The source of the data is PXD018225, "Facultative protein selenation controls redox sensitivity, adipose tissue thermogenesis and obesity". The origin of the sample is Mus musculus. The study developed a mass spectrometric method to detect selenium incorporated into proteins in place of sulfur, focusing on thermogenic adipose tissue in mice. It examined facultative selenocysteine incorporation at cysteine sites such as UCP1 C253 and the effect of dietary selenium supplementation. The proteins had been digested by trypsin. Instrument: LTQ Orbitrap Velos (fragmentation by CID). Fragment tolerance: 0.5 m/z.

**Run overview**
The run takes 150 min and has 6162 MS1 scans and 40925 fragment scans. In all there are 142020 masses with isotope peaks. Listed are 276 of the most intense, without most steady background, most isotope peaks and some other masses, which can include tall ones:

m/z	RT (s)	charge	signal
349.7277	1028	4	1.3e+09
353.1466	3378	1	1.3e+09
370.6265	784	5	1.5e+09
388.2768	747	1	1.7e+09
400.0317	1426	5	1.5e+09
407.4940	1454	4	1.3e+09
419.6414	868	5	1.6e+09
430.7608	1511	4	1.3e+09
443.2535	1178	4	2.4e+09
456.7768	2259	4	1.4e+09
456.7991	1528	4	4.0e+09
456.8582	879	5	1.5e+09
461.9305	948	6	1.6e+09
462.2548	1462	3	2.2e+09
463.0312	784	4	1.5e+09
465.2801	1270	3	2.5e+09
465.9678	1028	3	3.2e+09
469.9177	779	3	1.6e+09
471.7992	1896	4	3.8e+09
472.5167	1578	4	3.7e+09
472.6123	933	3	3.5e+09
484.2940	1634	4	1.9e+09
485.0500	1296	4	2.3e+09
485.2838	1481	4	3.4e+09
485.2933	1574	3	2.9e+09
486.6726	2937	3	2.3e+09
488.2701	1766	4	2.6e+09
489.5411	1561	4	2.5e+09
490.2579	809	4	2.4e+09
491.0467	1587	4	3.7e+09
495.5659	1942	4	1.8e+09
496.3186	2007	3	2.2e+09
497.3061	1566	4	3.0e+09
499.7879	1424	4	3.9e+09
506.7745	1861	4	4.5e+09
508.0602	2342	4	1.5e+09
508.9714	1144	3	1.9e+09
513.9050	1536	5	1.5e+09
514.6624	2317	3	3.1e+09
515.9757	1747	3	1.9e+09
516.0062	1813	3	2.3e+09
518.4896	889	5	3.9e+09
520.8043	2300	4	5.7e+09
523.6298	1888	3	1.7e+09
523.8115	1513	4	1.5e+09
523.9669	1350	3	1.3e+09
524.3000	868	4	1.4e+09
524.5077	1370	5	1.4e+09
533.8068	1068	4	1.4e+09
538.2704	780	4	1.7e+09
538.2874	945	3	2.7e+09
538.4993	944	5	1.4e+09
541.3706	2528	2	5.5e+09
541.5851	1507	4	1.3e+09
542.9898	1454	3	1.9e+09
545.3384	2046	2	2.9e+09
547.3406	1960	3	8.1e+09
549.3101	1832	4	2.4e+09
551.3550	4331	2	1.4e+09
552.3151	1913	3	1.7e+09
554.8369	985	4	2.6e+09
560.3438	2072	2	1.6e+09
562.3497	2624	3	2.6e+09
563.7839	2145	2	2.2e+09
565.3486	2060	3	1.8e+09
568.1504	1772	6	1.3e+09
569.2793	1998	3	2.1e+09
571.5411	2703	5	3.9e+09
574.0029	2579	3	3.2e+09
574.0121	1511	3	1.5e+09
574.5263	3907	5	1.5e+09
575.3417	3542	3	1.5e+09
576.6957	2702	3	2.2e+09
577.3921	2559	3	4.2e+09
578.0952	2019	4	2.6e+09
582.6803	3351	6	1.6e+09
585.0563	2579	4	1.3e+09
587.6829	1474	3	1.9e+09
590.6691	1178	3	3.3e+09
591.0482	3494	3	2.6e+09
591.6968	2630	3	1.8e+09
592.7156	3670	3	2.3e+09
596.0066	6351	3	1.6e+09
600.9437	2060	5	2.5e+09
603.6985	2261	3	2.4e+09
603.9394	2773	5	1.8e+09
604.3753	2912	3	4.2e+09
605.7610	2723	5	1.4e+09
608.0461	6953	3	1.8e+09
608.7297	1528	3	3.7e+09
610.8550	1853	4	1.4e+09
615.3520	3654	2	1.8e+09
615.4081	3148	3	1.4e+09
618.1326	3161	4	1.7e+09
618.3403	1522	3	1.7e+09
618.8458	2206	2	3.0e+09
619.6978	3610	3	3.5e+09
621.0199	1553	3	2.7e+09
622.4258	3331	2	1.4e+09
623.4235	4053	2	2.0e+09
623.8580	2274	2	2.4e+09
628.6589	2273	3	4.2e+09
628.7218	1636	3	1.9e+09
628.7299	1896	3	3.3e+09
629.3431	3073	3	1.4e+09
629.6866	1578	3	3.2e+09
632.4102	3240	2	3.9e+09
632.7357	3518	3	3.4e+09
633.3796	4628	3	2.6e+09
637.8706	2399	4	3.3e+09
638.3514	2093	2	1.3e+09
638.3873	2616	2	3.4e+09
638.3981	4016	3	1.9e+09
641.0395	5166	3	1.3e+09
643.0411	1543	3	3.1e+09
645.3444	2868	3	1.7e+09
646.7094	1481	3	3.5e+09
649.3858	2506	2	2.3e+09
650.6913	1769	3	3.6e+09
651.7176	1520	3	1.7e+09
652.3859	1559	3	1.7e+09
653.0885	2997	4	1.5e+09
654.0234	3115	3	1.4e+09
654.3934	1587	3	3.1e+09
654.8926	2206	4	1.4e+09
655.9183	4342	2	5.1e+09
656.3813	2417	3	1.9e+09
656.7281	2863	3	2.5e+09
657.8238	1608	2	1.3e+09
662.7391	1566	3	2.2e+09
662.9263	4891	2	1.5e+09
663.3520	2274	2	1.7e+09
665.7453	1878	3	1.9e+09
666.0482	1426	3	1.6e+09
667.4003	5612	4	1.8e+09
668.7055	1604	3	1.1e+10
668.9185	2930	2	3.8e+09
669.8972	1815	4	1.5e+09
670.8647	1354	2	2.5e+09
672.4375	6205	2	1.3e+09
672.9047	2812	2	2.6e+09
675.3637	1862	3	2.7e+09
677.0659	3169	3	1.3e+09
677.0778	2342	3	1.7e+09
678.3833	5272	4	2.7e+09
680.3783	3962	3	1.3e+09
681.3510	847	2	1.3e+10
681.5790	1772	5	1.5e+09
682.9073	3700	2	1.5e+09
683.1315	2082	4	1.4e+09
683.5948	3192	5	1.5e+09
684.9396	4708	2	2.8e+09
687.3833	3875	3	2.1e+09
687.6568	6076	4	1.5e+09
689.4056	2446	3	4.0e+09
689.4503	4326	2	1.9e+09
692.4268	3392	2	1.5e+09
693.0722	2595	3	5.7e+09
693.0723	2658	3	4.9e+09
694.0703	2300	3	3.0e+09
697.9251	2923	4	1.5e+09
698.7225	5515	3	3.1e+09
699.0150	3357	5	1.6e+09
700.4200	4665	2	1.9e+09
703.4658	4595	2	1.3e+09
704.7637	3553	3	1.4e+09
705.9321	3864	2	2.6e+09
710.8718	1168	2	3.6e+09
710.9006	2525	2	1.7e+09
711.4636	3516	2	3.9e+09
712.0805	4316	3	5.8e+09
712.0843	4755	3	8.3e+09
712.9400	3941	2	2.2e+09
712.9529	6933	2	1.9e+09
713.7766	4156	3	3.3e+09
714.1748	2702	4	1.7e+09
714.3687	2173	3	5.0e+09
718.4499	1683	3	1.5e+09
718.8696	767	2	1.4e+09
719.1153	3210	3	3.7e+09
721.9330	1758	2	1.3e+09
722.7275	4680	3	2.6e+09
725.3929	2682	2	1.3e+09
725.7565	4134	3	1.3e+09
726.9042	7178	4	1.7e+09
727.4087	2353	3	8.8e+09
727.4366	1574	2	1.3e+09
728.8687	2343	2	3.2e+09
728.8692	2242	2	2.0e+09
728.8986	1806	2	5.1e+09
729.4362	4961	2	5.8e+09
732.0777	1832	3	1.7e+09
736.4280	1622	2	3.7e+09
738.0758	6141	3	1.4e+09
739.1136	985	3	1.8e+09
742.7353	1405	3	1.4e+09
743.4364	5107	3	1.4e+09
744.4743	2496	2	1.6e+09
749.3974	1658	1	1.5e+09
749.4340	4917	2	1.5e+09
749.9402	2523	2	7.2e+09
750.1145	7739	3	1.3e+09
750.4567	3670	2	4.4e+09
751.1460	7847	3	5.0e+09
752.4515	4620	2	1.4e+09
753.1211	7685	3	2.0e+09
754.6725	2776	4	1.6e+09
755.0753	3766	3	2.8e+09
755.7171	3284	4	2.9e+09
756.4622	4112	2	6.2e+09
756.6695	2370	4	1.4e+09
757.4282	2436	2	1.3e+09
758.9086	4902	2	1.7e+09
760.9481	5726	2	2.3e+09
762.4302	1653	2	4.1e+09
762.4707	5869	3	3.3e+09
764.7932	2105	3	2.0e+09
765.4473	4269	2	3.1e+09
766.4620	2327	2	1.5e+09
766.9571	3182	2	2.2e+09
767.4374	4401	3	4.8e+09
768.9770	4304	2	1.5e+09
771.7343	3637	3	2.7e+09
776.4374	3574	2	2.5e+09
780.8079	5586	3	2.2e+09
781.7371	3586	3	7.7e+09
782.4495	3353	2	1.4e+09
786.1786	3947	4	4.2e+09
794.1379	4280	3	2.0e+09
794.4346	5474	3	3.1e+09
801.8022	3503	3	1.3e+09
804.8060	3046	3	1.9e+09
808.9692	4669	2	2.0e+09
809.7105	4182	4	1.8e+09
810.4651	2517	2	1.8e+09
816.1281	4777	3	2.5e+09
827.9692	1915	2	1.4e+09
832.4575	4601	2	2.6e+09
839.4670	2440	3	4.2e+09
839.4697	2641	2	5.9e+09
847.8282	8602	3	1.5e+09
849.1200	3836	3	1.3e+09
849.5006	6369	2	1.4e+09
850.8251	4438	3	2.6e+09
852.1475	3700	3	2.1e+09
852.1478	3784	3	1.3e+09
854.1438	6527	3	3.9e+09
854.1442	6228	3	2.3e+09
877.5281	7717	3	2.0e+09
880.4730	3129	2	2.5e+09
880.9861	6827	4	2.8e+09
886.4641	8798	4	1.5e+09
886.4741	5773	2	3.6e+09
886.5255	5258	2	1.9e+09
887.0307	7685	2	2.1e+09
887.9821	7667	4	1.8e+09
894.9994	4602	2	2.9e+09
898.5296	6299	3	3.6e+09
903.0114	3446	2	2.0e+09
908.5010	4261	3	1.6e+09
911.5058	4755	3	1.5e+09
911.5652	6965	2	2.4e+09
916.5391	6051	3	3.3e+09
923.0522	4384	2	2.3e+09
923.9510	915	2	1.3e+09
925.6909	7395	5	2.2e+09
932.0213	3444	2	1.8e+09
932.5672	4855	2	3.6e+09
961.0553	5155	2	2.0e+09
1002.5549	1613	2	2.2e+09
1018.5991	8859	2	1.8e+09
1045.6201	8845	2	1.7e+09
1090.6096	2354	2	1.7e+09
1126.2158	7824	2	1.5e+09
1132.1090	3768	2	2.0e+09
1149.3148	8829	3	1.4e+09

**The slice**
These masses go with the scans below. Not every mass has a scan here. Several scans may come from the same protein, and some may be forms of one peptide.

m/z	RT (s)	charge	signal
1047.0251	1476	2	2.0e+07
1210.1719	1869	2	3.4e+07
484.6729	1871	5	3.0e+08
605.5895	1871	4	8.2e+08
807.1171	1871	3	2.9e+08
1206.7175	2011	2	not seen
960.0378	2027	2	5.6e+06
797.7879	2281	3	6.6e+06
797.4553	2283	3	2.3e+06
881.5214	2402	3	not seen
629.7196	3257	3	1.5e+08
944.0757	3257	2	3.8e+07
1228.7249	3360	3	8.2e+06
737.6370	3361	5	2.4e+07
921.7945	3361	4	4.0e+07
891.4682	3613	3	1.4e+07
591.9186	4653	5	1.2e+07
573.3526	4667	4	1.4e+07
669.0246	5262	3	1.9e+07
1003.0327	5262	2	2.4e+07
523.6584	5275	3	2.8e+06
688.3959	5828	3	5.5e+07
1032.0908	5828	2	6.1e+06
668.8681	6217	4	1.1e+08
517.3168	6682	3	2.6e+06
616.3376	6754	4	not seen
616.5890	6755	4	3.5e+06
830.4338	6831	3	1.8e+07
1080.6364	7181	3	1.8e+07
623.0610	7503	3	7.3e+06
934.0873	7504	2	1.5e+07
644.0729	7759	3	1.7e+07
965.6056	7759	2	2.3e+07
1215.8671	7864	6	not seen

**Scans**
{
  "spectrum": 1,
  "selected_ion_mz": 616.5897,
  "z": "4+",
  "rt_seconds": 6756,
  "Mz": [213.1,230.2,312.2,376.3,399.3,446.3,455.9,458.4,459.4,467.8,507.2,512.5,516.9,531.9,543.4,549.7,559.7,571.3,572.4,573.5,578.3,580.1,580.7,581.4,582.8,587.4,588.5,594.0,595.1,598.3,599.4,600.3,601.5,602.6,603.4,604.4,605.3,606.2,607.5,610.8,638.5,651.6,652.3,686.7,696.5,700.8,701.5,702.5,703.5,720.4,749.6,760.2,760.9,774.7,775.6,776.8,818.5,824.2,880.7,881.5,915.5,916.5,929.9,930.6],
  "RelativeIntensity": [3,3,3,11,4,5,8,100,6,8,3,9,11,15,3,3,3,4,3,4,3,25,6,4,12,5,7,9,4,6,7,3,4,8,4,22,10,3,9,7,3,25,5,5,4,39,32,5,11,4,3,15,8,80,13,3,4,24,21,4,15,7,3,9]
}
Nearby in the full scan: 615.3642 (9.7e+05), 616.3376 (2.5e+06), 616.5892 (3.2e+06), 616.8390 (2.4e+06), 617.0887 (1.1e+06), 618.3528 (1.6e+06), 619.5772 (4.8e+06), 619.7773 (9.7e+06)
Suggested sequence: (tmt)-HGYPLILYDVFPDVC(nem)K(tmt) as its M+1 isotope
Probability: 0.99
Peak assignments: 376.3 is y(1), 458.4 is y(5)^2+, 512.5 is b(7)^2+, 531.9 is y(6)^2+, 594.0 is b(8)^2+, 604.4 is y(2), 605.3 is y(2) isotope, 651.6 is b(9)^2+, 700.8 is b(10)^2+, 703.5 is y(3), 720.4 is y(9)^2+, 774.7 is b(11)^2+, 818.5 is y(4), 880.7 is b(13)^2+, 915.5 is y(5), 916.5 is y(5) isotope

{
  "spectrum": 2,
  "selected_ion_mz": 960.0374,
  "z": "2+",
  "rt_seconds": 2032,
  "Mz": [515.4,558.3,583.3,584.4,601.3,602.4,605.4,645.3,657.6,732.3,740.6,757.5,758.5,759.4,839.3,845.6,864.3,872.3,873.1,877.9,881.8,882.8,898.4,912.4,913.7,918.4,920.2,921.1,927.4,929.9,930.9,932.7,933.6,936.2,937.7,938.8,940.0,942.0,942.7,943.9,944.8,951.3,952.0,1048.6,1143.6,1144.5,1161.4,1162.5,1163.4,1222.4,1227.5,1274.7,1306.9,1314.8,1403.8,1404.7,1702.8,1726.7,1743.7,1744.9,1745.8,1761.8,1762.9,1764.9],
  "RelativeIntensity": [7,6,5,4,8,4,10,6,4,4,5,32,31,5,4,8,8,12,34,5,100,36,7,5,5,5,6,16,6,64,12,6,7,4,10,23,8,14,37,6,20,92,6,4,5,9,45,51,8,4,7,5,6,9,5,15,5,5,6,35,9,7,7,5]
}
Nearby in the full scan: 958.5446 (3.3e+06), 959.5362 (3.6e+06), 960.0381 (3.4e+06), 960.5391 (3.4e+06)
Suggested sequence: (tmt)-SQISSINSDIEALRR as its M+1 isotope
Probability: 0.99
Peak assignments: 515.4 is y(4), 558.3 is b(3), 645.3 is b(4), 732.3 is b(5), 757.5 is y(6), 845.6 is b(6), 872.3 is y(7), 951.3 is parent-NH3^2+, 1143.6 is b(9)-H2O, 1144.5 is b(9)-NH3, 1161.4 is b(9), 1274.7 is b(10), 1403.8 is b(11), 1726.7 is b(14)-NH3, 1743.7 is b(14)

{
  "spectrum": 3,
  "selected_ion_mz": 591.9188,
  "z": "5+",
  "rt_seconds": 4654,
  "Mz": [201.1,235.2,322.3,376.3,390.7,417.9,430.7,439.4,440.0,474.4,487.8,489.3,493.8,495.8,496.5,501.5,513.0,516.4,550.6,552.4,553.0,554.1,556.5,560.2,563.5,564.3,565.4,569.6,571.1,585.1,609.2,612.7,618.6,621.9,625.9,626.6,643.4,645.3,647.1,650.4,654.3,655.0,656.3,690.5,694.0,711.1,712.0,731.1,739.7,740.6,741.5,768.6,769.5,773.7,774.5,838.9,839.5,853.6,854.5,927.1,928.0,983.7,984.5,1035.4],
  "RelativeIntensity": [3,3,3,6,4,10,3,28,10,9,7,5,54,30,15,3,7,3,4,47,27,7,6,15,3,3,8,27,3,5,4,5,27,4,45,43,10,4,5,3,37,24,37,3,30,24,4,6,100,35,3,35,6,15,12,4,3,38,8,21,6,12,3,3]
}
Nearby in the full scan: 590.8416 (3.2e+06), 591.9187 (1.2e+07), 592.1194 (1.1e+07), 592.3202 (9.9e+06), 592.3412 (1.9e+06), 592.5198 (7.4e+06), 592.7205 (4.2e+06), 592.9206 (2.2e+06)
Suggested sequence: (tmt)-HIHNC(nem)FSNLGC(nem)FLLPHPGLK(tmt)
Probability: 0.99
Peak assignments: 322.3 is y(4)^2+, 376.3 is y(1), 439.4 is y(6)^2+, 489.3 is y(2), 493.8 is y(10)^3+, 495.8 is y(7)^2+, 552.4 is y(8)^2+, 569.6 is b(11)^3+, 618.6 is b(12)^3+, 625.9 is y(9)^2+, 643.4 is y(4), 654.3 is b(8)^2+, 656.3 is b(13)^3+, 694.0 is b(14)^3+, 711.1 is b(9)^2+, 739.7 is b(10)^2+ or y(10)^2+, 768.6 is y(11)^2+, 853.6 is b(11)^2+, 927.1 is b(12)^2+, 983.7 is b(13)^2+

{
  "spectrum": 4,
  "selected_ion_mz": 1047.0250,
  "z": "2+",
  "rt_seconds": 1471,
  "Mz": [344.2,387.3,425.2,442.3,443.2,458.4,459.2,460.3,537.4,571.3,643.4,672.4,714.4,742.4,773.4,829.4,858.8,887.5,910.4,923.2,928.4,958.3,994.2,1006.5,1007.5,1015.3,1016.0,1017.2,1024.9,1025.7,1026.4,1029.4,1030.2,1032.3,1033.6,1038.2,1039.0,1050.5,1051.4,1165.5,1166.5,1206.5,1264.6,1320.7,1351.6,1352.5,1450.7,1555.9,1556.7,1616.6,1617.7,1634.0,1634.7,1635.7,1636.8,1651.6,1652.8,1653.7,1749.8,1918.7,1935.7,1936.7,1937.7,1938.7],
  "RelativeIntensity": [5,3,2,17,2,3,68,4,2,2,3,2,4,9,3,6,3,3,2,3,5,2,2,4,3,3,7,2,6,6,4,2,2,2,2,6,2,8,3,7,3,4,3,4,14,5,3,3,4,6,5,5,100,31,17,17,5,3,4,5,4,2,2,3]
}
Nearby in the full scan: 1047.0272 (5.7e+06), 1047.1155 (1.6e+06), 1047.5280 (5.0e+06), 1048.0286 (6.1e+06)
Suggested sequence: (tmt)-NDPSVSVDYNTTEPAVR
Probability: 0.99
Peak assignments: 344.2 is b(1), 425.2 is y(4)-NH3, 442.3 is y(4), 443.2 is y(4) isotope, 459.2 is b(2), 460.3 is b(2) isotope, 571.3 is y(5), 643.4 is b(4), 672.4 is y(6), 714.4 is a(5), 742.4 is b(5), 773.4 is y(7), 829.4 is b(6), 887.5 is y(8), 910.4 is b(7)-H2O, 928.4 is b(7), 1025.7 is b(8)-H2O, 1026.4 is b(8)-NH3, 1033.6 is y(9)-NH3, 1038.2 is parent-H2O^2+, 1050.5 is y(9), 1051.4 is y(9) isotope, 1165.5 is y(10), 1166.5 is y(10) isotope, 1206.5 is b(9), 1264.6 is y(11), 1320.7 is b(10), 1351.6 is y(12), 1352.5 is y(12) isotope, 1450.7 is y(13), 1616.6 is y(15)-H2O, 1634.7 is y(15), 1635.7 is y(15) isotope, 1651.6 is b(13), 1652.8 is b(13) isotope, 1749.8 is y(16), 1918.7 is b(16)

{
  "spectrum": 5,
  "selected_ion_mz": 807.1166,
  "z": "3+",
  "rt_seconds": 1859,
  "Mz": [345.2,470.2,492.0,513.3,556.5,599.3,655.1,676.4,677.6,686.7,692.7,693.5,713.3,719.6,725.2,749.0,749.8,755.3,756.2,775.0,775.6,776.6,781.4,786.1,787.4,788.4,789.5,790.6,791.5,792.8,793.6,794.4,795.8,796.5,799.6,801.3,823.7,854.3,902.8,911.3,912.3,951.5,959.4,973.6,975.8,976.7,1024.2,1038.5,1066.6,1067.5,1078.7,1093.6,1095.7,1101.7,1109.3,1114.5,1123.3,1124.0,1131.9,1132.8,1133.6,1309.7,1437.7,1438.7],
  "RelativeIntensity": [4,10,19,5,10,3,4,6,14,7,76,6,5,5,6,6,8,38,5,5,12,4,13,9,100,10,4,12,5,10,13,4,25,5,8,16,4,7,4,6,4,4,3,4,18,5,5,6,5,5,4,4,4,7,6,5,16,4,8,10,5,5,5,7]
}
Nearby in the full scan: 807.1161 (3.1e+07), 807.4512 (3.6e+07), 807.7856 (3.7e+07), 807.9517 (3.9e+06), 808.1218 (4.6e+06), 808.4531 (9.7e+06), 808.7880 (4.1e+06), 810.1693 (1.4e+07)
Suggested sequence: (tmt)-DILLRPELEELRNEHSAR
Probability: 0.99
Peak assignments: 345.2 is b(1), 470.2 is y(4), 492.0 is y(8)^2+, 556.5 is y(9)^2+, 599.3 is y(5), 677.6 is y(11)^2+, 692.7 is y(17)^3+, 713.3 is y(6), 781.4 is y(13)-H2O^2+, 790.6 is y(13)^2+, 801.3 is parent-H2O^3+, 854.3 is b(12)^2+, 975.8 is b(14)^2+, 1066.6 is b(7), 1093.6 is y(9)-H2O, 1123.3 is b(17)^2+, 1437.7 is b(10)

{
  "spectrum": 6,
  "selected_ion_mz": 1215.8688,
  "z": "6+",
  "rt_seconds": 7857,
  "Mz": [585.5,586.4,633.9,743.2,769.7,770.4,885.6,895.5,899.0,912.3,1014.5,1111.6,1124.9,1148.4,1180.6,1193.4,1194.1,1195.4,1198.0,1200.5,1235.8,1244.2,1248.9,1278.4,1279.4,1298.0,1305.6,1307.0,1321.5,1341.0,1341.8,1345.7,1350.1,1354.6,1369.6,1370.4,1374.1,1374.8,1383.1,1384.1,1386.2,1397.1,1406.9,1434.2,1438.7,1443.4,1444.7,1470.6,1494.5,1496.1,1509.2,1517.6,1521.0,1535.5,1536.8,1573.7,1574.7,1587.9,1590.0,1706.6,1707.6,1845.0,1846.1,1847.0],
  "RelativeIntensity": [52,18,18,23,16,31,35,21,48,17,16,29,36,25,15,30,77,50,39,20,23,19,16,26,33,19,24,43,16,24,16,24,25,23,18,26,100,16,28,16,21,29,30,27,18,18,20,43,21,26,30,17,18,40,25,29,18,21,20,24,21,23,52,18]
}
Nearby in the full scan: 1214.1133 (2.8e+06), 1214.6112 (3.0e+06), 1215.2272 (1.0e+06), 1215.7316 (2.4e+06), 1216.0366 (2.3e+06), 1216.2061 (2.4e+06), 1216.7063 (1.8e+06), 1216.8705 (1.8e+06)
Suggested sequence: unidentified

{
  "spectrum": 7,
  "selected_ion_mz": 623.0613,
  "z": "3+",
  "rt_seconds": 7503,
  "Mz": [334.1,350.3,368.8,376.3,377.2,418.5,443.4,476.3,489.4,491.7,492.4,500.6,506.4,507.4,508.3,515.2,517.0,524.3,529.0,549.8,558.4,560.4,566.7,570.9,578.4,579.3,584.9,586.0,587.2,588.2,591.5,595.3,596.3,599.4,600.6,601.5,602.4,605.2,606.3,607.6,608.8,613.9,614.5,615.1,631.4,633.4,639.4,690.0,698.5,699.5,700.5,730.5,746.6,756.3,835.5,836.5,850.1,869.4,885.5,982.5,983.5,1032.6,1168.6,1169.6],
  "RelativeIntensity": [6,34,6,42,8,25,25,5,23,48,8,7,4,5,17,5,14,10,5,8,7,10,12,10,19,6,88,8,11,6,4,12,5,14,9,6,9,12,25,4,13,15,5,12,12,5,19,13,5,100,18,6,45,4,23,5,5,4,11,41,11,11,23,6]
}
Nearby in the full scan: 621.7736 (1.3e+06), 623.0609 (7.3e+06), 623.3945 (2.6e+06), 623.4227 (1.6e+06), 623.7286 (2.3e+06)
Suggested sequence: (tmt)-ALPQPVFWPLLK(tmt)
Probability: 0.99
Peak assignments: 350.3 is y(4)^2+, 376.3 is y(1), 377.2 is y(1) isotope, 418.5 is b(6)^2+, 443.4 is y(5)^2+, 489.4 is y(2), 491.7 is b(7)^2+, 517.0 is y(6)^2+, 566.7 is y(7)^2+, 584.9 is b(8)^2+, 602.4 is y(3), 633.4 is b(9)^2+, 639.4 is b(4), 690.0 is b(10)^2+, 699.5 is y(4), 700.5 is y(4) isotope, 746.6 is b(11)^2+, 835.5 is b(6), 836.5 is b(6) isotope, 885.5 is y(5), 982.5 is b(7), 983.5 is b(7) isotope, 1032.6 is y(6), 1168.6 is b(8), 1169.6 is b(8) isotope

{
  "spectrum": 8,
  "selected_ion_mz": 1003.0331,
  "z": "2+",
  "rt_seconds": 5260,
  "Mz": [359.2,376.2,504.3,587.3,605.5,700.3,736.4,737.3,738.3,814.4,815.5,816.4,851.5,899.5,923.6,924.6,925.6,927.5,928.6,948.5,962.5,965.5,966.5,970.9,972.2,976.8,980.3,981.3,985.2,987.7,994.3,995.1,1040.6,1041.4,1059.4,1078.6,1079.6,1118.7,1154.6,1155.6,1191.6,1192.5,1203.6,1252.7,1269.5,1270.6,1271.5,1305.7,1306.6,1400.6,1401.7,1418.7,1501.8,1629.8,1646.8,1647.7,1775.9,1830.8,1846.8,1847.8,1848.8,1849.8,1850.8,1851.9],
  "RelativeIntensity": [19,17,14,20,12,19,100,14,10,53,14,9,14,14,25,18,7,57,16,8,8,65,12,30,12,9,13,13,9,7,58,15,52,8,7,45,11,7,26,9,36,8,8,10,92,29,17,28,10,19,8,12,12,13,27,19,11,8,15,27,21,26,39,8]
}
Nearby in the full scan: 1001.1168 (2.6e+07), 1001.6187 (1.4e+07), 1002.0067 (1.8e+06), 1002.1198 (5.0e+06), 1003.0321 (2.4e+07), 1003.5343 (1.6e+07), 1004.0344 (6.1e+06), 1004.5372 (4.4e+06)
Suggested sequence: (tmt)-EC(nem)LNLLNDMTQK(tmt)
Probability: 0.99
Peak assignments: 359.2 is b(1), 376.2 is y(1), 504.3 is y(2), 587.3 is b(2) or y(3)-H2O, 605.5 is y(3), 700.3 is b(3), 736.4 is y(4), 737.3 is y(4) isotope, 814.4 is b(4), 815.5 is b(4) isotope, 851.5 is y(5), 899.5 is a(5), 927.5 is b(5), 928.6 is b(5) isotope, 948.5 is y(6)-NH3, 965.5 is y(6), 966.5 is y(6) isotope, 994.3 is parent-H2O^2+, 1040.6 is b(6), 1041.4 is b(6) isotope, 1078.6 is y(7), 1079.6 is y(7) isotope, 1154.6 is b(7), 1155.6 is b(7) isotope, 1191.6 is y(8), 1192.5 is y(8) isotope, 1269.5 is b(8), 1270.6 is b(8) isotope, 1305.7 is y(9), 1306.6 is y(9) isotope, 1400.6 is b(9), 1418.7 is y(10), 1501.8 is b(10), 1629.8 is b(11) or y(11)-NH3, 1646.8 is y(11), 1647.7 is y(11) isotope

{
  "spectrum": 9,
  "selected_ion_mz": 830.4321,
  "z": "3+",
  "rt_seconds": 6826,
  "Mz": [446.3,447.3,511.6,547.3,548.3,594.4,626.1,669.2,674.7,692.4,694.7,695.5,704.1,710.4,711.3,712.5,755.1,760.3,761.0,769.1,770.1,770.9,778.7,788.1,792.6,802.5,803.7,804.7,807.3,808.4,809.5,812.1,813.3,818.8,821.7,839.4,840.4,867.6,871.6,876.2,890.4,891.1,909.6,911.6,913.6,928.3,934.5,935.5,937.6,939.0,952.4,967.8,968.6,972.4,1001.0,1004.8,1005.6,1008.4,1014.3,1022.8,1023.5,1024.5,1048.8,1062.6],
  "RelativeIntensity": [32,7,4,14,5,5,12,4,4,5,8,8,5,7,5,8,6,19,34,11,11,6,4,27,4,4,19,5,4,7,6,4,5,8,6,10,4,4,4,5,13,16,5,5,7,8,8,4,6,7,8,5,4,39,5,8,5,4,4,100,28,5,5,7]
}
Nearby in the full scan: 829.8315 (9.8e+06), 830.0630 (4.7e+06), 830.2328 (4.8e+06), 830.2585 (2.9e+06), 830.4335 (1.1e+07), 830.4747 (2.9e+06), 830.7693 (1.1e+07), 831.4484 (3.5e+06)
Suggested sequence: (tmt)-TPPEAIALC(nem)SSLLEYTPSSR
Probability: 0.90
Peak assignments: 446.3 is y(4), 447.3 is y(4) isotope, 547.3 is y(5), 548.3 is y(5) isotope, 626.1 is b(9)^2+, 710.4 is y(6), 839.4 is y(7), 840.4 is y(7) isotope, 890.4 is b(14)^2+, 909.6 is b(7), 934.5 is y(8)-H2O, 972.4 is b(15)^2+, 1022.8 is b(16)^2+ or b(8)

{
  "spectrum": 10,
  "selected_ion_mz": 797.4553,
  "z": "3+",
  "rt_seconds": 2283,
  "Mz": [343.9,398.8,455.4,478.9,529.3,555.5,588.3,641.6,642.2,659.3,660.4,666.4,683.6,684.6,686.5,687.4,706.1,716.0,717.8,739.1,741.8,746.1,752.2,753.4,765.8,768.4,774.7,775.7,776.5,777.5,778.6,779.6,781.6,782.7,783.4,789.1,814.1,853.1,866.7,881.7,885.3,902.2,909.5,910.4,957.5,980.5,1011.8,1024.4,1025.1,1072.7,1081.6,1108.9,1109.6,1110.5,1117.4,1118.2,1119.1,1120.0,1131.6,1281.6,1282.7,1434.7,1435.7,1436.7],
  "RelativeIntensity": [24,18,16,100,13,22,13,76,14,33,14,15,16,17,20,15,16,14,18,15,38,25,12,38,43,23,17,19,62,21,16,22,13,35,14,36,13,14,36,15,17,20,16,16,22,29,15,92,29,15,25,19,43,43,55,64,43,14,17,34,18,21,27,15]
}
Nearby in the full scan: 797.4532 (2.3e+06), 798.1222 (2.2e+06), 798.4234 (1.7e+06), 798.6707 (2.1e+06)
Suggested sequence: (tmt)-NPFAHLAEPLDAAQPGK(tmt)R
Probability: 0.99
Peak assignments: 343.9 is y(4)^2+ or b(1), 398.8 is b(5)^2+, 455.4 is b(6)^2+, 478.9 is y(7)^2+, 555.5 is b(8)^2+, 588.3 is b(3), 641.6 is y(10)^2+, 642.2 is b(4)-NH3, 659.3 is b(4), 686.5 is y(4), 706.1 is y(11)^2+, 717.8 is b(11)^2+, 741.8 is y(12)^2+, 753.4 is b(12)^2+, 768.4 is a(5), 789.1 is b(13)^2+, 853.1 is b(14)^2+, 866.7 is y(14)^2+, 885.3 is y(6), 902.2 is y(15)^2+, 909.5 is b(6), 980.5 is b(7), 1024.4 is y(17)^2+, 1081.6 is a(8), 1108.9 is b(17)^2+, 1109.6 is b(8), 1281.6 is y(10), 1282.7 is y(10) isotope, 1434.7 is b(11)

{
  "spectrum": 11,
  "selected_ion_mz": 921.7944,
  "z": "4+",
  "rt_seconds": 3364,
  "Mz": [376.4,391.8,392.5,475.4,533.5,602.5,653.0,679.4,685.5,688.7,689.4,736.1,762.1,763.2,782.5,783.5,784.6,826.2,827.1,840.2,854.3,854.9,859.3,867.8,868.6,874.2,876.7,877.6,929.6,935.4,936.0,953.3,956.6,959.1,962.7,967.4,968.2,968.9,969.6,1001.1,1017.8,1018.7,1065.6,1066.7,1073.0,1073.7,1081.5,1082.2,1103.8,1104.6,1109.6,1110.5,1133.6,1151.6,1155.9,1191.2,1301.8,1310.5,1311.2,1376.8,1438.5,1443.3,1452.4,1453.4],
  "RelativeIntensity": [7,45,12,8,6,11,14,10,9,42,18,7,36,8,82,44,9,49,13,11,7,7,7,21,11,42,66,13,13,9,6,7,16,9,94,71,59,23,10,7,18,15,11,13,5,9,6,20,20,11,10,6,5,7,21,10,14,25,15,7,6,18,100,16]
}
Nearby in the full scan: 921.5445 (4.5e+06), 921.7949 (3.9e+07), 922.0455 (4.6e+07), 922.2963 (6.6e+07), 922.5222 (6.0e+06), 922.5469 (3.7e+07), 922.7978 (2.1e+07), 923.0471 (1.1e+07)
Suggested sequence: (tmt)-K(tmt)LSSAEETAFQTPK(tmt)PSQTPSVPPLVK(tmt)
Probability: 0.99
Peak assignments: 376.4 is y(1), 391.8 is y(5)^2+, 475.4 is y(2), 533.5 is y(8)^2+, 602.5 is b(7)^2+, 653.0 is b(8)^2+, 685.5 is y(4), 688.7 is b(9)^2+, 736.1 is b(14)^3+, 762.1 is b(10)^2+, 782.5 is y(5), 783.5 is y(5) isotope, 826.2 is b(11)^2+, 840.2 is b(17)^3+, 874.2 is b(4), 876.7 is b(12)^2+, 935.4 is b(20)^3+, 967.4 is y(14)^2+, 1017.8 is y(15)^2+, 1065.6 is y(8), 1081.5 is y(16)^2+, 1103.8 is b(14)^2+ or b(25)^3+, 1191.2 is y(18)^2+, 1310.5 is b(18)^2+

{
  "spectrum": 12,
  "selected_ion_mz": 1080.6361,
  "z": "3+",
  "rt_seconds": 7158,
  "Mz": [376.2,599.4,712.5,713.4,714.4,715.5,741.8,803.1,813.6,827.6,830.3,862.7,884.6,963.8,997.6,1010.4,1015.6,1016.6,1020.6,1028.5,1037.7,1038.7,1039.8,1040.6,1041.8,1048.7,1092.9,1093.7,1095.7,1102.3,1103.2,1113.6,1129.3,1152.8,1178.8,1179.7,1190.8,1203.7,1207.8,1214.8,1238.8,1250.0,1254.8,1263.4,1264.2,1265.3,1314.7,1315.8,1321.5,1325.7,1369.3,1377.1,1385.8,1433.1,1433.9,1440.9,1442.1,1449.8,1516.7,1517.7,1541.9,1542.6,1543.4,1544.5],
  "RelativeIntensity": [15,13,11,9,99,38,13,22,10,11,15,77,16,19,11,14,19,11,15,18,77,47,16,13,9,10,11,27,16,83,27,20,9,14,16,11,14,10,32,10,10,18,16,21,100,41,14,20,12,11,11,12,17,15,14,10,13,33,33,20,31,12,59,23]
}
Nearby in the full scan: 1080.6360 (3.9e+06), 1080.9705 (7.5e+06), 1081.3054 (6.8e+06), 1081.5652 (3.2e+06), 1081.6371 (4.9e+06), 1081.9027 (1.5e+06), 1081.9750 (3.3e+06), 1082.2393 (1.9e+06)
Suggested sequence: (tmt)-LQQLTAMWLSDNQSK(tmt)PLIPLQK(tmt)
Probability: 0.99
Peak assignments: 376.2 is y(1), 599.4 is b(3) or y(3)-H2O, 712.5 is b(4), 714.4 is y(4), 715.5 is y(4) isotope, 813.6 is b(5), 827.6 is y(5), 862.7 is y(11)^2+, 884.6 is b(6), 963.8 is y(13)^2+, 997.6 is b(7)-H2O, 1015.6 is b(7), 1016.6 is b(7) isotope, 1037.7 is y(7), 1038.7 is y(7) isotope, 1102.3 is b(15)^2+, 1113.6 is y(15)^2+, 1178.8 is y(16)^2+, 1254.8 is b(18)-H2O^2+, 1314.7 is b(9), 1321.5 is y(19)^2+, 1369.3 is b(20)^2+, 1433.1 is b(21)^2+, 1449.8 is y(21)^2+, 1516.7 is b(11), 1517.7 is b(11) isotope

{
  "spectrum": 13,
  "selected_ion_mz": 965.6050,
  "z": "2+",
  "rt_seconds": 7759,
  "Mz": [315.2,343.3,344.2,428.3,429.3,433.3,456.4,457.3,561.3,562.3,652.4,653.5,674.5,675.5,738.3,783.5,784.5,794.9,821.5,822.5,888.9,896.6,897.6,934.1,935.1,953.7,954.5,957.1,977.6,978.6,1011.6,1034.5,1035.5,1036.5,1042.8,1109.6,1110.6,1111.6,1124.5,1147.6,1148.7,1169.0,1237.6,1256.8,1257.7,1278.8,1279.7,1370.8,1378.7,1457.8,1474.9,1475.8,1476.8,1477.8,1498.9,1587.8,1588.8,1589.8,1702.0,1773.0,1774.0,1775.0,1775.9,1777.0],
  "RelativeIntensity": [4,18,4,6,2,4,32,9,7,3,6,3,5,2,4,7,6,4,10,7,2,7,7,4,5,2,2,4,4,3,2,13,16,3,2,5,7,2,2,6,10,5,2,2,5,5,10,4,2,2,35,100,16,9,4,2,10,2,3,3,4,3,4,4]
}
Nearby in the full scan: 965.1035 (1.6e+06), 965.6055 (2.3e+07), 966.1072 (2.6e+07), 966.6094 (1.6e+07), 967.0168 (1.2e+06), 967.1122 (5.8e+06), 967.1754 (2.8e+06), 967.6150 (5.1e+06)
Suggested sequence: (tmt)-LIPVMLGGVFIQGK(tmt)
Probability: 0.99
Peak assignments: 315.2 is a(1), 343.3 is b(1), 428.3 is a(2), 433.3 is y(2), 456.4 is b(2), 457.3 is b(2) isotope, 561.3 is y(3), 562.3 is y(3) isotope, 652.4 is b(4), 674.5 is y(4), 675.5 is y(4) isotope, 783.5 is b(5), 821.5 is y(5), 822.5 is y(5) isotope, 896.6 is b(6), 953.7 is b(7), 977.6 is y(7), 1034.5 is y(8), 1109.6 is b(9), 1147.6 is y(9), 1256.8 is b(10), 1278.8 is y(10), 1457.8 is y(12)-NH3, 1474.9 is y(12)

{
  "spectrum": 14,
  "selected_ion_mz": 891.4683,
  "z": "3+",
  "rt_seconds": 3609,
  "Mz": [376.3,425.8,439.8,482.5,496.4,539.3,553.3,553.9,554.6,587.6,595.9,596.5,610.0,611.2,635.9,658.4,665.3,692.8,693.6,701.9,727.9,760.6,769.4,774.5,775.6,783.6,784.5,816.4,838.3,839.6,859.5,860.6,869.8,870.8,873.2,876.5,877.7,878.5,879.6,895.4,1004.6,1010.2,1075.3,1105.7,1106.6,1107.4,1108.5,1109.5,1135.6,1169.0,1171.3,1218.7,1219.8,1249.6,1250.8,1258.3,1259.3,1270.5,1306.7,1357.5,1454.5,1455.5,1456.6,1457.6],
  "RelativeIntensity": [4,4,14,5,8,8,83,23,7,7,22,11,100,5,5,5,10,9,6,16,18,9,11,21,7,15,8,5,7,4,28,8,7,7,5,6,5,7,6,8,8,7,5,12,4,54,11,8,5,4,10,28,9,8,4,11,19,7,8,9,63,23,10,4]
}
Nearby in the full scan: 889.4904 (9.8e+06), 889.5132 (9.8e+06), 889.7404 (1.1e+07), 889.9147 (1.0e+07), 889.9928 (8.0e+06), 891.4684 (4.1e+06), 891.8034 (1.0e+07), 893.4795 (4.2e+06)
Suggested sequence: (tmt)-K(tmt)YQLNLPSYPDTEC(nem)VYR
Probability: 0.99
Peak assignments: 439.8 is b(3)^2+, 496.4 is b(4)^2+, 553.3 is b(5)^2+, 610.0 is b(6)^2+, 635.9 is y(9)^2+, 658.4 is b(7)^2+, 665.3 is y(4), 701.9 is b(8)^2+, 727.9 is y(11)^2+, 774.5 is b(9)-H2O^2+, 783.6 is b(9)^2+, 878.5 is b(3), 895.4 is y(6), 1004.6 is b(13)^2+, 1105.7 is b(5), 1106.6 is b(5) isotope, 1107.4 is y(8), 1108.5 is y(8) isotope, 1218.7 is b(6), 1219.8 is b(6) isotope, 1249.6 is b(16)^2+, 1270.5 is y(9), 1357.5 is y(10), 1454.5 is y(11), 1455.5 is y(11) isotope

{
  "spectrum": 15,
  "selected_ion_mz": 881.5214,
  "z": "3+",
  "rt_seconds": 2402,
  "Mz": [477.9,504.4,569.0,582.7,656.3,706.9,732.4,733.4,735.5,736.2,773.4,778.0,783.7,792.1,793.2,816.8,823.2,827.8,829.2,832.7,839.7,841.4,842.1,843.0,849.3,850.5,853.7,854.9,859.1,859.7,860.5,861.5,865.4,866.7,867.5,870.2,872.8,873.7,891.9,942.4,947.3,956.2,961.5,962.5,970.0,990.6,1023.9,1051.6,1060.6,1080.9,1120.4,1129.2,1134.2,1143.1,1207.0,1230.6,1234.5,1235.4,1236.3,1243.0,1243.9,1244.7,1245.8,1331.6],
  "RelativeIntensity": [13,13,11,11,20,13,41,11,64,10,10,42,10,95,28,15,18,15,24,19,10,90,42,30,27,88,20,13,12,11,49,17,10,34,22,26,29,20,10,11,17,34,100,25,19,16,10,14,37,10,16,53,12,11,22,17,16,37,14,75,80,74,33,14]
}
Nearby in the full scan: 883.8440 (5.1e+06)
Suggested sequence: (tmt)-RPNK(tmt)PLFTGLVTQC(nem)QK(tmt)
Probability: 0.99
Peak assignments: 477.9 is b(4)^2+, 504.4 is y(2), 706.9 is b(8)^2+, 732.4 is y(3), 733.4 is y(3) isotope, 735.5 is b(9)^2+, 792.1 is b(10)^2+, 832.7 is b(11)-H2O^2+, 841.4 is b(11)^2+, 860.5 is y(4), 861.5 is y(4) isotope, 947.3 is b(13)-H2O^2+, 956.2 is b(13)^2+, 961.5 is y(5), 962.5 is y(5) isotope, 1023.9 is y(13)^2+, 1051.6 is b(5), 1060.6 is y(6), 1080.9 is y(14)^2+, 1129.2 is y(15)^2+, 1134.2 is b(15)^2+, 1230.6 is y(8), 1331.6 is y(9)

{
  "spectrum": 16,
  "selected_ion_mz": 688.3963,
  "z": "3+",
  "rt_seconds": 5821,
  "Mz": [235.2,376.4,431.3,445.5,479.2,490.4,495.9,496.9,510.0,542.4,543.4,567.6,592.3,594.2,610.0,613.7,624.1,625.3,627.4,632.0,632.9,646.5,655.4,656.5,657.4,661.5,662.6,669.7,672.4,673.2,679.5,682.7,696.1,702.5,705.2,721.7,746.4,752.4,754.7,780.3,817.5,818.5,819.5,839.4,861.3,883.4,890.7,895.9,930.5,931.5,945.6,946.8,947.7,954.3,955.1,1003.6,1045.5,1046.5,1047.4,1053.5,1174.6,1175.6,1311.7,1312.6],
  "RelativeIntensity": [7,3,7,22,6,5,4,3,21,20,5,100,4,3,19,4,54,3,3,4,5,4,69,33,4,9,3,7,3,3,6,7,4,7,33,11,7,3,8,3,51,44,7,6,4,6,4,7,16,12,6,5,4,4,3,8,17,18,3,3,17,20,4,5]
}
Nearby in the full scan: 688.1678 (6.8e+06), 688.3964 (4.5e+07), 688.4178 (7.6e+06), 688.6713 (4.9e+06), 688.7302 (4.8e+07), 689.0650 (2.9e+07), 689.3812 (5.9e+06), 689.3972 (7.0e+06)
Suggested sequence: (tmt)-LAGALPHEDLPFWLVR
Probability: 0.99
Peak assignments: 445.5 is b(7)^2+, 510.0 is b(8)^2+, 542.4 is b(4), 543.4 is b(4) isotope, 567.6 is b(9)^2+, 624.1 is b(10)^2+, 627.4 is a(5), 655.4 is b(5), 672.4 is b(11)^2+, 705.2 is y(11)^2+, 752.4 is b(6), 817.5 is y(6), 930.5 is y(7), 931.5 is y(7) isotope, 1045.5 is y(8), 1174.6 is y(9), 1311.7 is y(10)

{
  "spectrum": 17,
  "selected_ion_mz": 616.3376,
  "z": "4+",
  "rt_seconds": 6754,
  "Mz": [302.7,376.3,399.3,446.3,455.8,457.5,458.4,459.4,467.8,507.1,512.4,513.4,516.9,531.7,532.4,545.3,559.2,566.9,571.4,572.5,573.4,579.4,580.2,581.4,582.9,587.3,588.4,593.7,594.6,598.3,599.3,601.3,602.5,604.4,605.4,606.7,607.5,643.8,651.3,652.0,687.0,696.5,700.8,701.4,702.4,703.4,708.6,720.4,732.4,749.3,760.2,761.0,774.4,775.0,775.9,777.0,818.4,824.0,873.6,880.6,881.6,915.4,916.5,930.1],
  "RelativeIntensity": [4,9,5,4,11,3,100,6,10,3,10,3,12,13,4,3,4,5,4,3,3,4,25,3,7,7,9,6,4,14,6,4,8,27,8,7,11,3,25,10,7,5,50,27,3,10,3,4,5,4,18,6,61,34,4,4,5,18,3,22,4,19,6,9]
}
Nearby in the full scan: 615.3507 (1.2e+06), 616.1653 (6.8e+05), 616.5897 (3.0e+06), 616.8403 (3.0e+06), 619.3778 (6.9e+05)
Suggested sequence: (tmt)-HGYPLILYDVFPDVC(nem)K(tmt)
Probability: 0.99
Peak assignments: 376.3 is y(1), 455.8 is b(6)^2+, 458.4 is y(5)^2+, 512.4 is b(7)^2+, 531.7 is y(6)^2+, 604.4 is y(2), 605.4 is y(2) isotope, 651.3 is b(9)^2+, 700.8 is b(10)^2+, 703.4 is y(3), 720.4 is y(9)^2+, 774.4 is b(11)^2+, 818.4 is y(4), 880.6 is b(13)^2+, 915.4 is y(5), 916.5 is y(5) isotope

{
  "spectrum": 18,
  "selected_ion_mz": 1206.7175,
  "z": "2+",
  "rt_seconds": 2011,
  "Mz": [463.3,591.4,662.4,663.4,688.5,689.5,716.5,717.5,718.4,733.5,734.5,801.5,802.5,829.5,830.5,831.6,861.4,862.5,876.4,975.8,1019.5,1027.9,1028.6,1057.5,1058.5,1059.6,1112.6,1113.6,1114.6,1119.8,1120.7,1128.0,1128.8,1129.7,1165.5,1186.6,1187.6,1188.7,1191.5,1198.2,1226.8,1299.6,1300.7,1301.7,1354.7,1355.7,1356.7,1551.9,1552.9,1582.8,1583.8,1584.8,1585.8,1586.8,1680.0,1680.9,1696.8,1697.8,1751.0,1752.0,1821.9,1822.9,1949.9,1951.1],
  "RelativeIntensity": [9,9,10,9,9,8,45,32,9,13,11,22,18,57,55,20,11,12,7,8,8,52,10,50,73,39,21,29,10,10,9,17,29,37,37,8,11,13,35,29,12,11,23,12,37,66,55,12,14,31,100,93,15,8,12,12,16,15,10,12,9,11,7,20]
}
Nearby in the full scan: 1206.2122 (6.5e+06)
Suggested sequence: (tmt)-EK(tmt)LPGELEPVQ(deam)AAQSK(tmt)
Probability: 0.45
Could also be: (tmt)-EK(tmt)LPGELEPVQAAQSK(tmt) as its M+1 isotope (prob. 0.40)
Peak assignments (best match): 463.3 is y(2), 591.4 is y(3), 662.4 is y(4), 688.5 is a(2), 716.5 is b(2), 733.5 is y(5), 801.5 is a(3), 829.5 is b(3), 862.5 is y(6), 876.4 is b(12)^2+, 1027.9 is y(15)^2+, 1058.5 is y(8), 1059.6 is y(8) isotope, 1112.6 is b(6), 1187.6 is y(9), 1300.7 is y(10), 1301.7 is y(10) isotope, 1354.7 is b(8), 1583.8 is y(13), 1584.8 is y(13) isotope, 1680.0 is b(11), 1680.9 is b(11) isotope, 1696.8 is y(14), 1697.8 is y(14) isotope, 1751.0 is b(12), 1752.0 is b(12) isotope, 1821.9 is b(13), 1822.9 is b(13) isotope, 1949.9 is b(14)

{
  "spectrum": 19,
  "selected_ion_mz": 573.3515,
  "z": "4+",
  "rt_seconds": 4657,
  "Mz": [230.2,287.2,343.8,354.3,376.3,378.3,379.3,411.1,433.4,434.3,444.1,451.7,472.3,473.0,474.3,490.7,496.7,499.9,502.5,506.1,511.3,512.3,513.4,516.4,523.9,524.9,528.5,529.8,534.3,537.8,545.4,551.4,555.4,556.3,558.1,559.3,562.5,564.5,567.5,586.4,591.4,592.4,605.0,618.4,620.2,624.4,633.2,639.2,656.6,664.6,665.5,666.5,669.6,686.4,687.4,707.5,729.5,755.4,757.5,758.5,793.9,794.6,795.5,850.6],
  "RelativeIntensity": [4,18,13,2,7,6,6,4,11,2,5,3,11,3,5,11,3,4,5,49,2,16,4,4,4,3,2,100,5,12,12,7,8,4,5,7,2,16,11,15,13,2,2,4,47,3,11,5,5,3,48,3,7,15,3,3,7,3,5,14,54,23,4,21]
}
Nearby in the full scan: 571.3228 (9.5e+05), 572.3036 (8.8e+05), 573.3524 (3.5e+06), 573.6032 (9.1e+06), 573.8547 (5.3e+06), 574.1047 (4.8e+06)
Suggested sequence: no confident match

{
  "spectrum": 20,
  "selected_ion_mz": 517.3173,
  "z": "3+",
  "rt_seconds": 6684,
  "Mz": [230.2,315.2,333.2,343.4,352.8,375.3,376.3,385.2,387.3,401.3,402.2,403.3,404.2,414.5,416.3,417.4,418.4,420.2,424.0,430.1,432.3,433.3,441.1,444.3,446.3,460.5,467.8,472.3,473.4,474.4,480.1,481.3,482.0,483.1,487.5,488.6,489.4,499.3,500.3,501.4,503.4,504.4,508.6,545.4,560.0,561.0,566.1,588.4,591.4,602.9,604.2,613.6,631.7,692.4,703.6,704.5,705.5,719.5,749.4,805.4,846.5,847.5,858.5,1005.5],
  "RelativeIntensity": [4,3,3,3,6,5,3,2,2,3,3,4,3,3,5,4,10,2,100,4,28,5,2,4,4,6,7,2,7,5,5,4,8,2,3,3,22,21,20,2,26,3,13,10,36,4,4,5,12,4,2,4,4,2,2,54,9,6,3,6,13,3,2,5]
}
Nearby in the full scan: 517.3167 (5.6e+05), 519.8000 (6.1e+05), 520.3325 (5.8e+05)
Suggested sequence: (tmt)-LTFIPGFIGSLR
Probability: 0.99
Peak assignments: 343.4 is b(1), 424.0 is y(8)^2+, 432.3 is y(4), 433.3 is y(4) isotope, 444.3 is b(2), 503.4 is b(7)^2+, 545.4 is y(5), 560.0 is b(8)^2+, 588.4 is b(9)^2+, 591.4 is b(3), 692.4 is y(6), 704.5 is b(4), 705.5 is b(4) isotope, 749.4 is y(7), 846.5 is y(8), 847.5 is y(8) isotope, 858.5 is b(6), 1005.5 is b(7)

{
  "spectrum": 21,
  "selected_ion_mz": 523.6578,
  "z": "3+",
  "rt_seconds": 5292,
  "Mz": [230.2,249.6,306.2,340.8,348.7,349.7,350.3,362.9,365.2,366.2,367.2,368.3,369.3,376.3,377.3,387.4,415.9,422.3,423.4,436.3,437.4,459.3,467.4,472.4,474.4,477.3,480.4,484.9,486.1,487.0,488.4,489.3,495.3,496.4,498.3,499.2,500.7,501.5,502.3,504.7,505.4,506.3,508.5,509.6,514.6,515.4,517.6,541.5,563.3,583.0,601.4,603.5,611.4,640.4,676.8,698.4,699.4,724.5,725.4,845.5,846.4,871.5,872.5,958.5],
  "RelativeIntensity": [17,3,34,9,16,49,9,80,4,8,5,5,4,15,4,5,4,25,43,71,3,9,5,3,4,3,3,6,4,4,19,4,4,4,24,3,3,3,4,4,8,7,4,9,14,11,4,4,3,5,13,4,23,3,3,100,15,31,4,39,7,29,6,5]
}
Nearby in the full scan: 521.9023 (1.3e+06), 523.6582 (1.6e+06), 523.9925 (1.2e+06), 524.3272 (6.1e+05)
Suggested sequence: (tmt)-MHLLFPLTLVR
Probability: 0.99
Peak assignments: 249.6 is b(2)^2+, 306.2 is b(3)^2+, 340.8 is y(6)-H2O^2+, 349.7 is y(6)^2+, 362.9 is b(4)^2+, 387.4 is y(3), 423.4 is y(7)^2+, 436.3 is b(5)^2+, 484.9 is b(6)^2+, 488.4 is y(4), 489.3 is y(4) isotope, 498.3 is b(2), 499.2 is b(2) isotope, 541.5 is b(7)^2+, 601.4 is y(5), 611.4 is b(3), 698.4 is y(6) or b(10)^2+, 724.5 is b(4), 725.4 is b(4) isotope, 845.5 is y(7), 846.4 is y(7) isotope, 871.5 is b(5), 872.5 is b(5) isotope, 958.5 is y(8)

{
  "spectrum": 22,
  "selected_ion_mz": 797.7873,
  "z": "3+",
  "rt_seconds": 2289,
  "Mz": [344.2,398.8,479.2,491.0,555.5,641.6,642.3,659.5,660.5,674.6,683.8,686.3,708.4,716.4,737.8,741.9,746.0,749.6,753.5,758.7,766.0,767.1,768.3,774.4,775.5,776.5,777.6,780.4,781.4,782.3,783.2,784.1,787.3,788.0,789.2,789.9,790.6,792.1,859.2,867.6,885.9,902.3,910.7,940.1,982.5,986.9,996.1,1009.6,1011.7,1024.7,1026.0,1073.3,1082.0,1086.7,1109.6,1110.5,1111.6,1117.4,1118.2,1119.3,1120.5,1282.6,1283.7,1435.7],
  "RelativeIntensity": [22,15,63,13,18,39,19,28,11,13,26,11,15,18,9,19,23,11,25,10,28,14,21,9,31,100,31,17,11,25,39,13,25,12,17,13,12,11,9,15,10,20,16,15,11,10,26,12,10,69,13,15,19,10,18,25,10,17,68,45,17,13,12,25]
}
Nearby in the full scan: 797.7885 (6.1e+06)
Suggested sequence: (tmt)-NPFAHLAEPLDAAQPGK(tmt)R as its M+1 isotope
Probability: 0.95
Peak assignments: 344.2 is b(1), 398.8 is b(5)^2+, 491.0 is b(7)^2+, 555.5 is b(8)^2+, 641.6 is y(10)^2+, 642.3 is b(4)-NH3, 659.5 is b(4), 686.3 is y(4), 741.9 is y(12)^2+, 753.5 is b(12)^2+, 789.2 is b(13)^2+ or y(13)-H2O^2+, 867.6 is y(6)-H2O, 902.3 is y(15)^2+, 1109.6 is b(8)

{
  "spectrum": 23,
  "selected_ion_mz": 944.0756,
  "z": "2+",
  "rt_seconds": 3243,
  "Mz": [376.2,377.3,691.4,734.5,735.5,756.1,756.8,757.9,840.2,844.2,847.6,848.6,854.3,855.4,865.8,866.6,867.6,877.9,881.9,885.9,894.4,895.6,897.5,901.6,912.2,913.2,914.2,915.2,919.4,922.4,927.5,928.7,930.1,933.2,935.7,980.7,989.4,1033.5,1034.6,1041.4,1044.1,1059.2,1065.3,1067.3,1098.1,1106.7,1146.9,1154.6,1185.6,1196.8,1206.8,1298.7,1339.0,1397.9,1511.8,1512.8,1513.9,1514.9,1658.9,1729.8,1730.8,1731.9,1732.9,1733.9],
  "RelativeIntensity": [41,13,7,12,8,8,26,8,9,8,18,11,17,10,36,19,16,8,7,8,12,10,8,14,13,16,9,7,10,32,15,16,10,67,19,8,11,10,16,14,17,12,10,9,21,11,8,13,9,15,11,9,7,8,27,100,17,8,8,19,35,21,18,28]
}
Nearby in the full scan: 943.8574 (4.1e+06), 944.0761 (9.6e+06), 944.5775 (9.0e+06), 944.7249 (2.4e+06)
Suggested sequence: (tmt)-FK(tmt)LWYTVDK(tmt)
Probability: 0.90
Peak assignments: 376.2 is y(1), 691.4 is y(4), 734.5 is b(2), 735.5 is b(2) isotope, 756.1 is y(8)^2+, 847.6 is b(3), 848.6 is b(3) isotope, 1033.5 is b(4), 1196.8 is b(5), 1511.8 is b(8)

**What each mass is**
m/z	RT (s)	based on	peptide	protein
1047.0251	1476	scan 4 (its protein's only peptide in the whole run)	(tmt)-NDPSVSVDYNTTEPAVR	Tns2 (rests on one peptide)
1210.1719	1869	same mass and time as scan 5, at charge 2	(tmt)-DILLRPELEELRNEHSAR	Cyb5r3
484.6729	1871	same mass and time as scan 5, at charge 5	(tmt)-DILLRPELEELRNEHSAR	Cyb5r3
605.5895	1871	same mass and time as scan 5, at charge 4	(tmt)-DILLRPELEELRNEHSAR	Cyb5r3
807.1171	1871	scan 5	(tmt)-DILLRPELEELRNEHSAR	Cyb5r3
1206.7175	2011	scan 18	(tmt)-EK(tmt)LPGELEPVQ(deam)AAQSK(tmt) (uncertain)	Eif3g
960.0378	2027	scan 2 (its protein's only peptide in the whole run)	(tmt)-SQISSINSDIEALRR as its M+1 isotope	Mprip (rests on one peptide)
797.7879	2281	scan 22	(tmt)-NPFAHLAEPLDAAQPGK(tmt)R as its M+1 isotope	Aco1
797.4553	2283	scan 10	(tmt)-NPFAHLAEPLDAAQPGK(tmt)R	Aco1
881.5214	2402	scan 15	(tmt)-RPNK(tmt)PLFTGLVTQC(nem)QK(tmt)	Naxe
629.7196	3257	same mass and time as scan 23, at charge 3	(tmt)-FK(tmt)LWYTVDK(tmt)	Cyb5r3
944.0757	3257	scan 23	(tmt)-FK(tmt)LWYTVDK(tmt)	Cyb5r3
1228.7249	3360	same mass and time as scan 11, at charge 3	(tmt)-K(tmt)LSSAEETAFQTPK(tmt)PSQTPSVPPLVK(tmt)	Ndc1
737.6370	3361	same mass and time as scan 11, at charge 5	(tmt)-K(tmt)LSSAEETAFQTPK(tmt)PSQTPSVPPLVK(tmt)	Ndc1
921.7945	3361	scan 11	(tmt)-K(tmt)LSSAEETAFQTPK(tmt)PSQTPSVPPLVK(tmt)	Ndc1
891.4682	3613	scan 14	(tmt)-K(tmt)YQLNLPSYPDTEC(nem)VYR	Naxe
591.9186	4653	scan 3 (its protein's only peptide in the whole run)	(tmt)-HIHNC(nem)FSNLGC(nem)FLLPHPGLK(tmt)	Atl2 (rests on one peptide)
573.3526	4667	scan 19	no label	-
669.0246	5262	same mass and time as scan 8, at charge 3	(tmt)-EC(nem)LNLLNDMTQK(tmt)	Ndc1
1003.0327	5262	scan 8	(tmt)-EC(nem)LNLLNDMTQK(tmt)	Ndc1
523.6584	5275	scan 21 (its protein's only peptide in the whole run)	(tmt)-MHLLFPLTLVR	Tmem59 (rests on one peptide)
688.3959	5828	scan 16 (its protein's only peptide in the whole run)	(tmt)-LAGALPHEDLPFWLVR	Lmf2 (rests on one peptide)
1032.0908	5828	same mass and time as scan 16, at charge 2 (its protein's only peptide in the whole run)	(tmt)-LAGALPHEDLPFWLVR	Lmf2 (rests on one peptide)
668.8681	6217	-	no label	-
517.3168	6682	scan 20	(tmt)-LTFIPGFIGSLR	Erbin
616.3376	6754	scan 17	(tmt)-HGYPLILYDVFPDVC(nem)K(tmt)	Hibadh
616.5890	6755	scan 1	(tmt)-HGYPLILYDVFPDVC(nem)K(tmt) as its M+1 isotope	Hibadh
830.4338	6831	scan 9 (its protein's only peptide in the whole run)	(tmt)-TPPEAIALC(nem)SSLLEYTPSSR	Gsk3a (rests on one peptide)
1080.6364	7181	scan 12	(tmt)-LQQLTAMWLSDNQSK(tmt)PLIPLQK(tmt)	Erbin
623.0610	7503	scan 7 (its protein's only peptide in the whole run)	(tmt)-ALPQPVFWPLLK(tmt)	Plekhm1 (rests on one peptide)
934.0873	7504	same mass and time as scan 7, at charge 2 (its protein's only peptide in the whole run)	(tmt)-ALPQPVFWPLLK(tmt)	Plekhm1 (rests on one peptide)
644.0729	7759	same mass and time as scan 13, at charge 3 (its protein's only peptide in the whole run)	(tmt)-LIPVMLGGVFIQGK(tmt)	Slc35b3 (rests on one peptide)
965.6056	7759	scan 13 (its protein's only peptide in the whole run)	(tmt)-LIPVMLGGVFIQGK(tmt)	Slc35b3 (rests on one peptide)
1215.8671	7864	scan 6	no label	-

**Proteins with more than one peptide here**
- Scans 5 and 23: 2 peptides of NADH-cytochrome b5 reductase 3 (Cyb5r3, Q9DCN2). These scans cover residues 215-241 of its 301 residues.
- Scans 8 and 11: 2 peptides of Nucleoporin NDC1 (Ndc1, Q8VCB1). These scans cover residues 369-380 and 404-429 of its 673 residues.
- Scans 12 and 20: 2 peptides of Erbin (Erbin, Q80TH2). These scans cover residues 219-230 and 390-411 of its 1402 residues.
- Scans 14 and 15: 2 peptides of NAD(P)H-hydrate epimerase (Naxe, Q8K4Z3). These scans cover residues 139-154 and 264-280 of its 282 residues.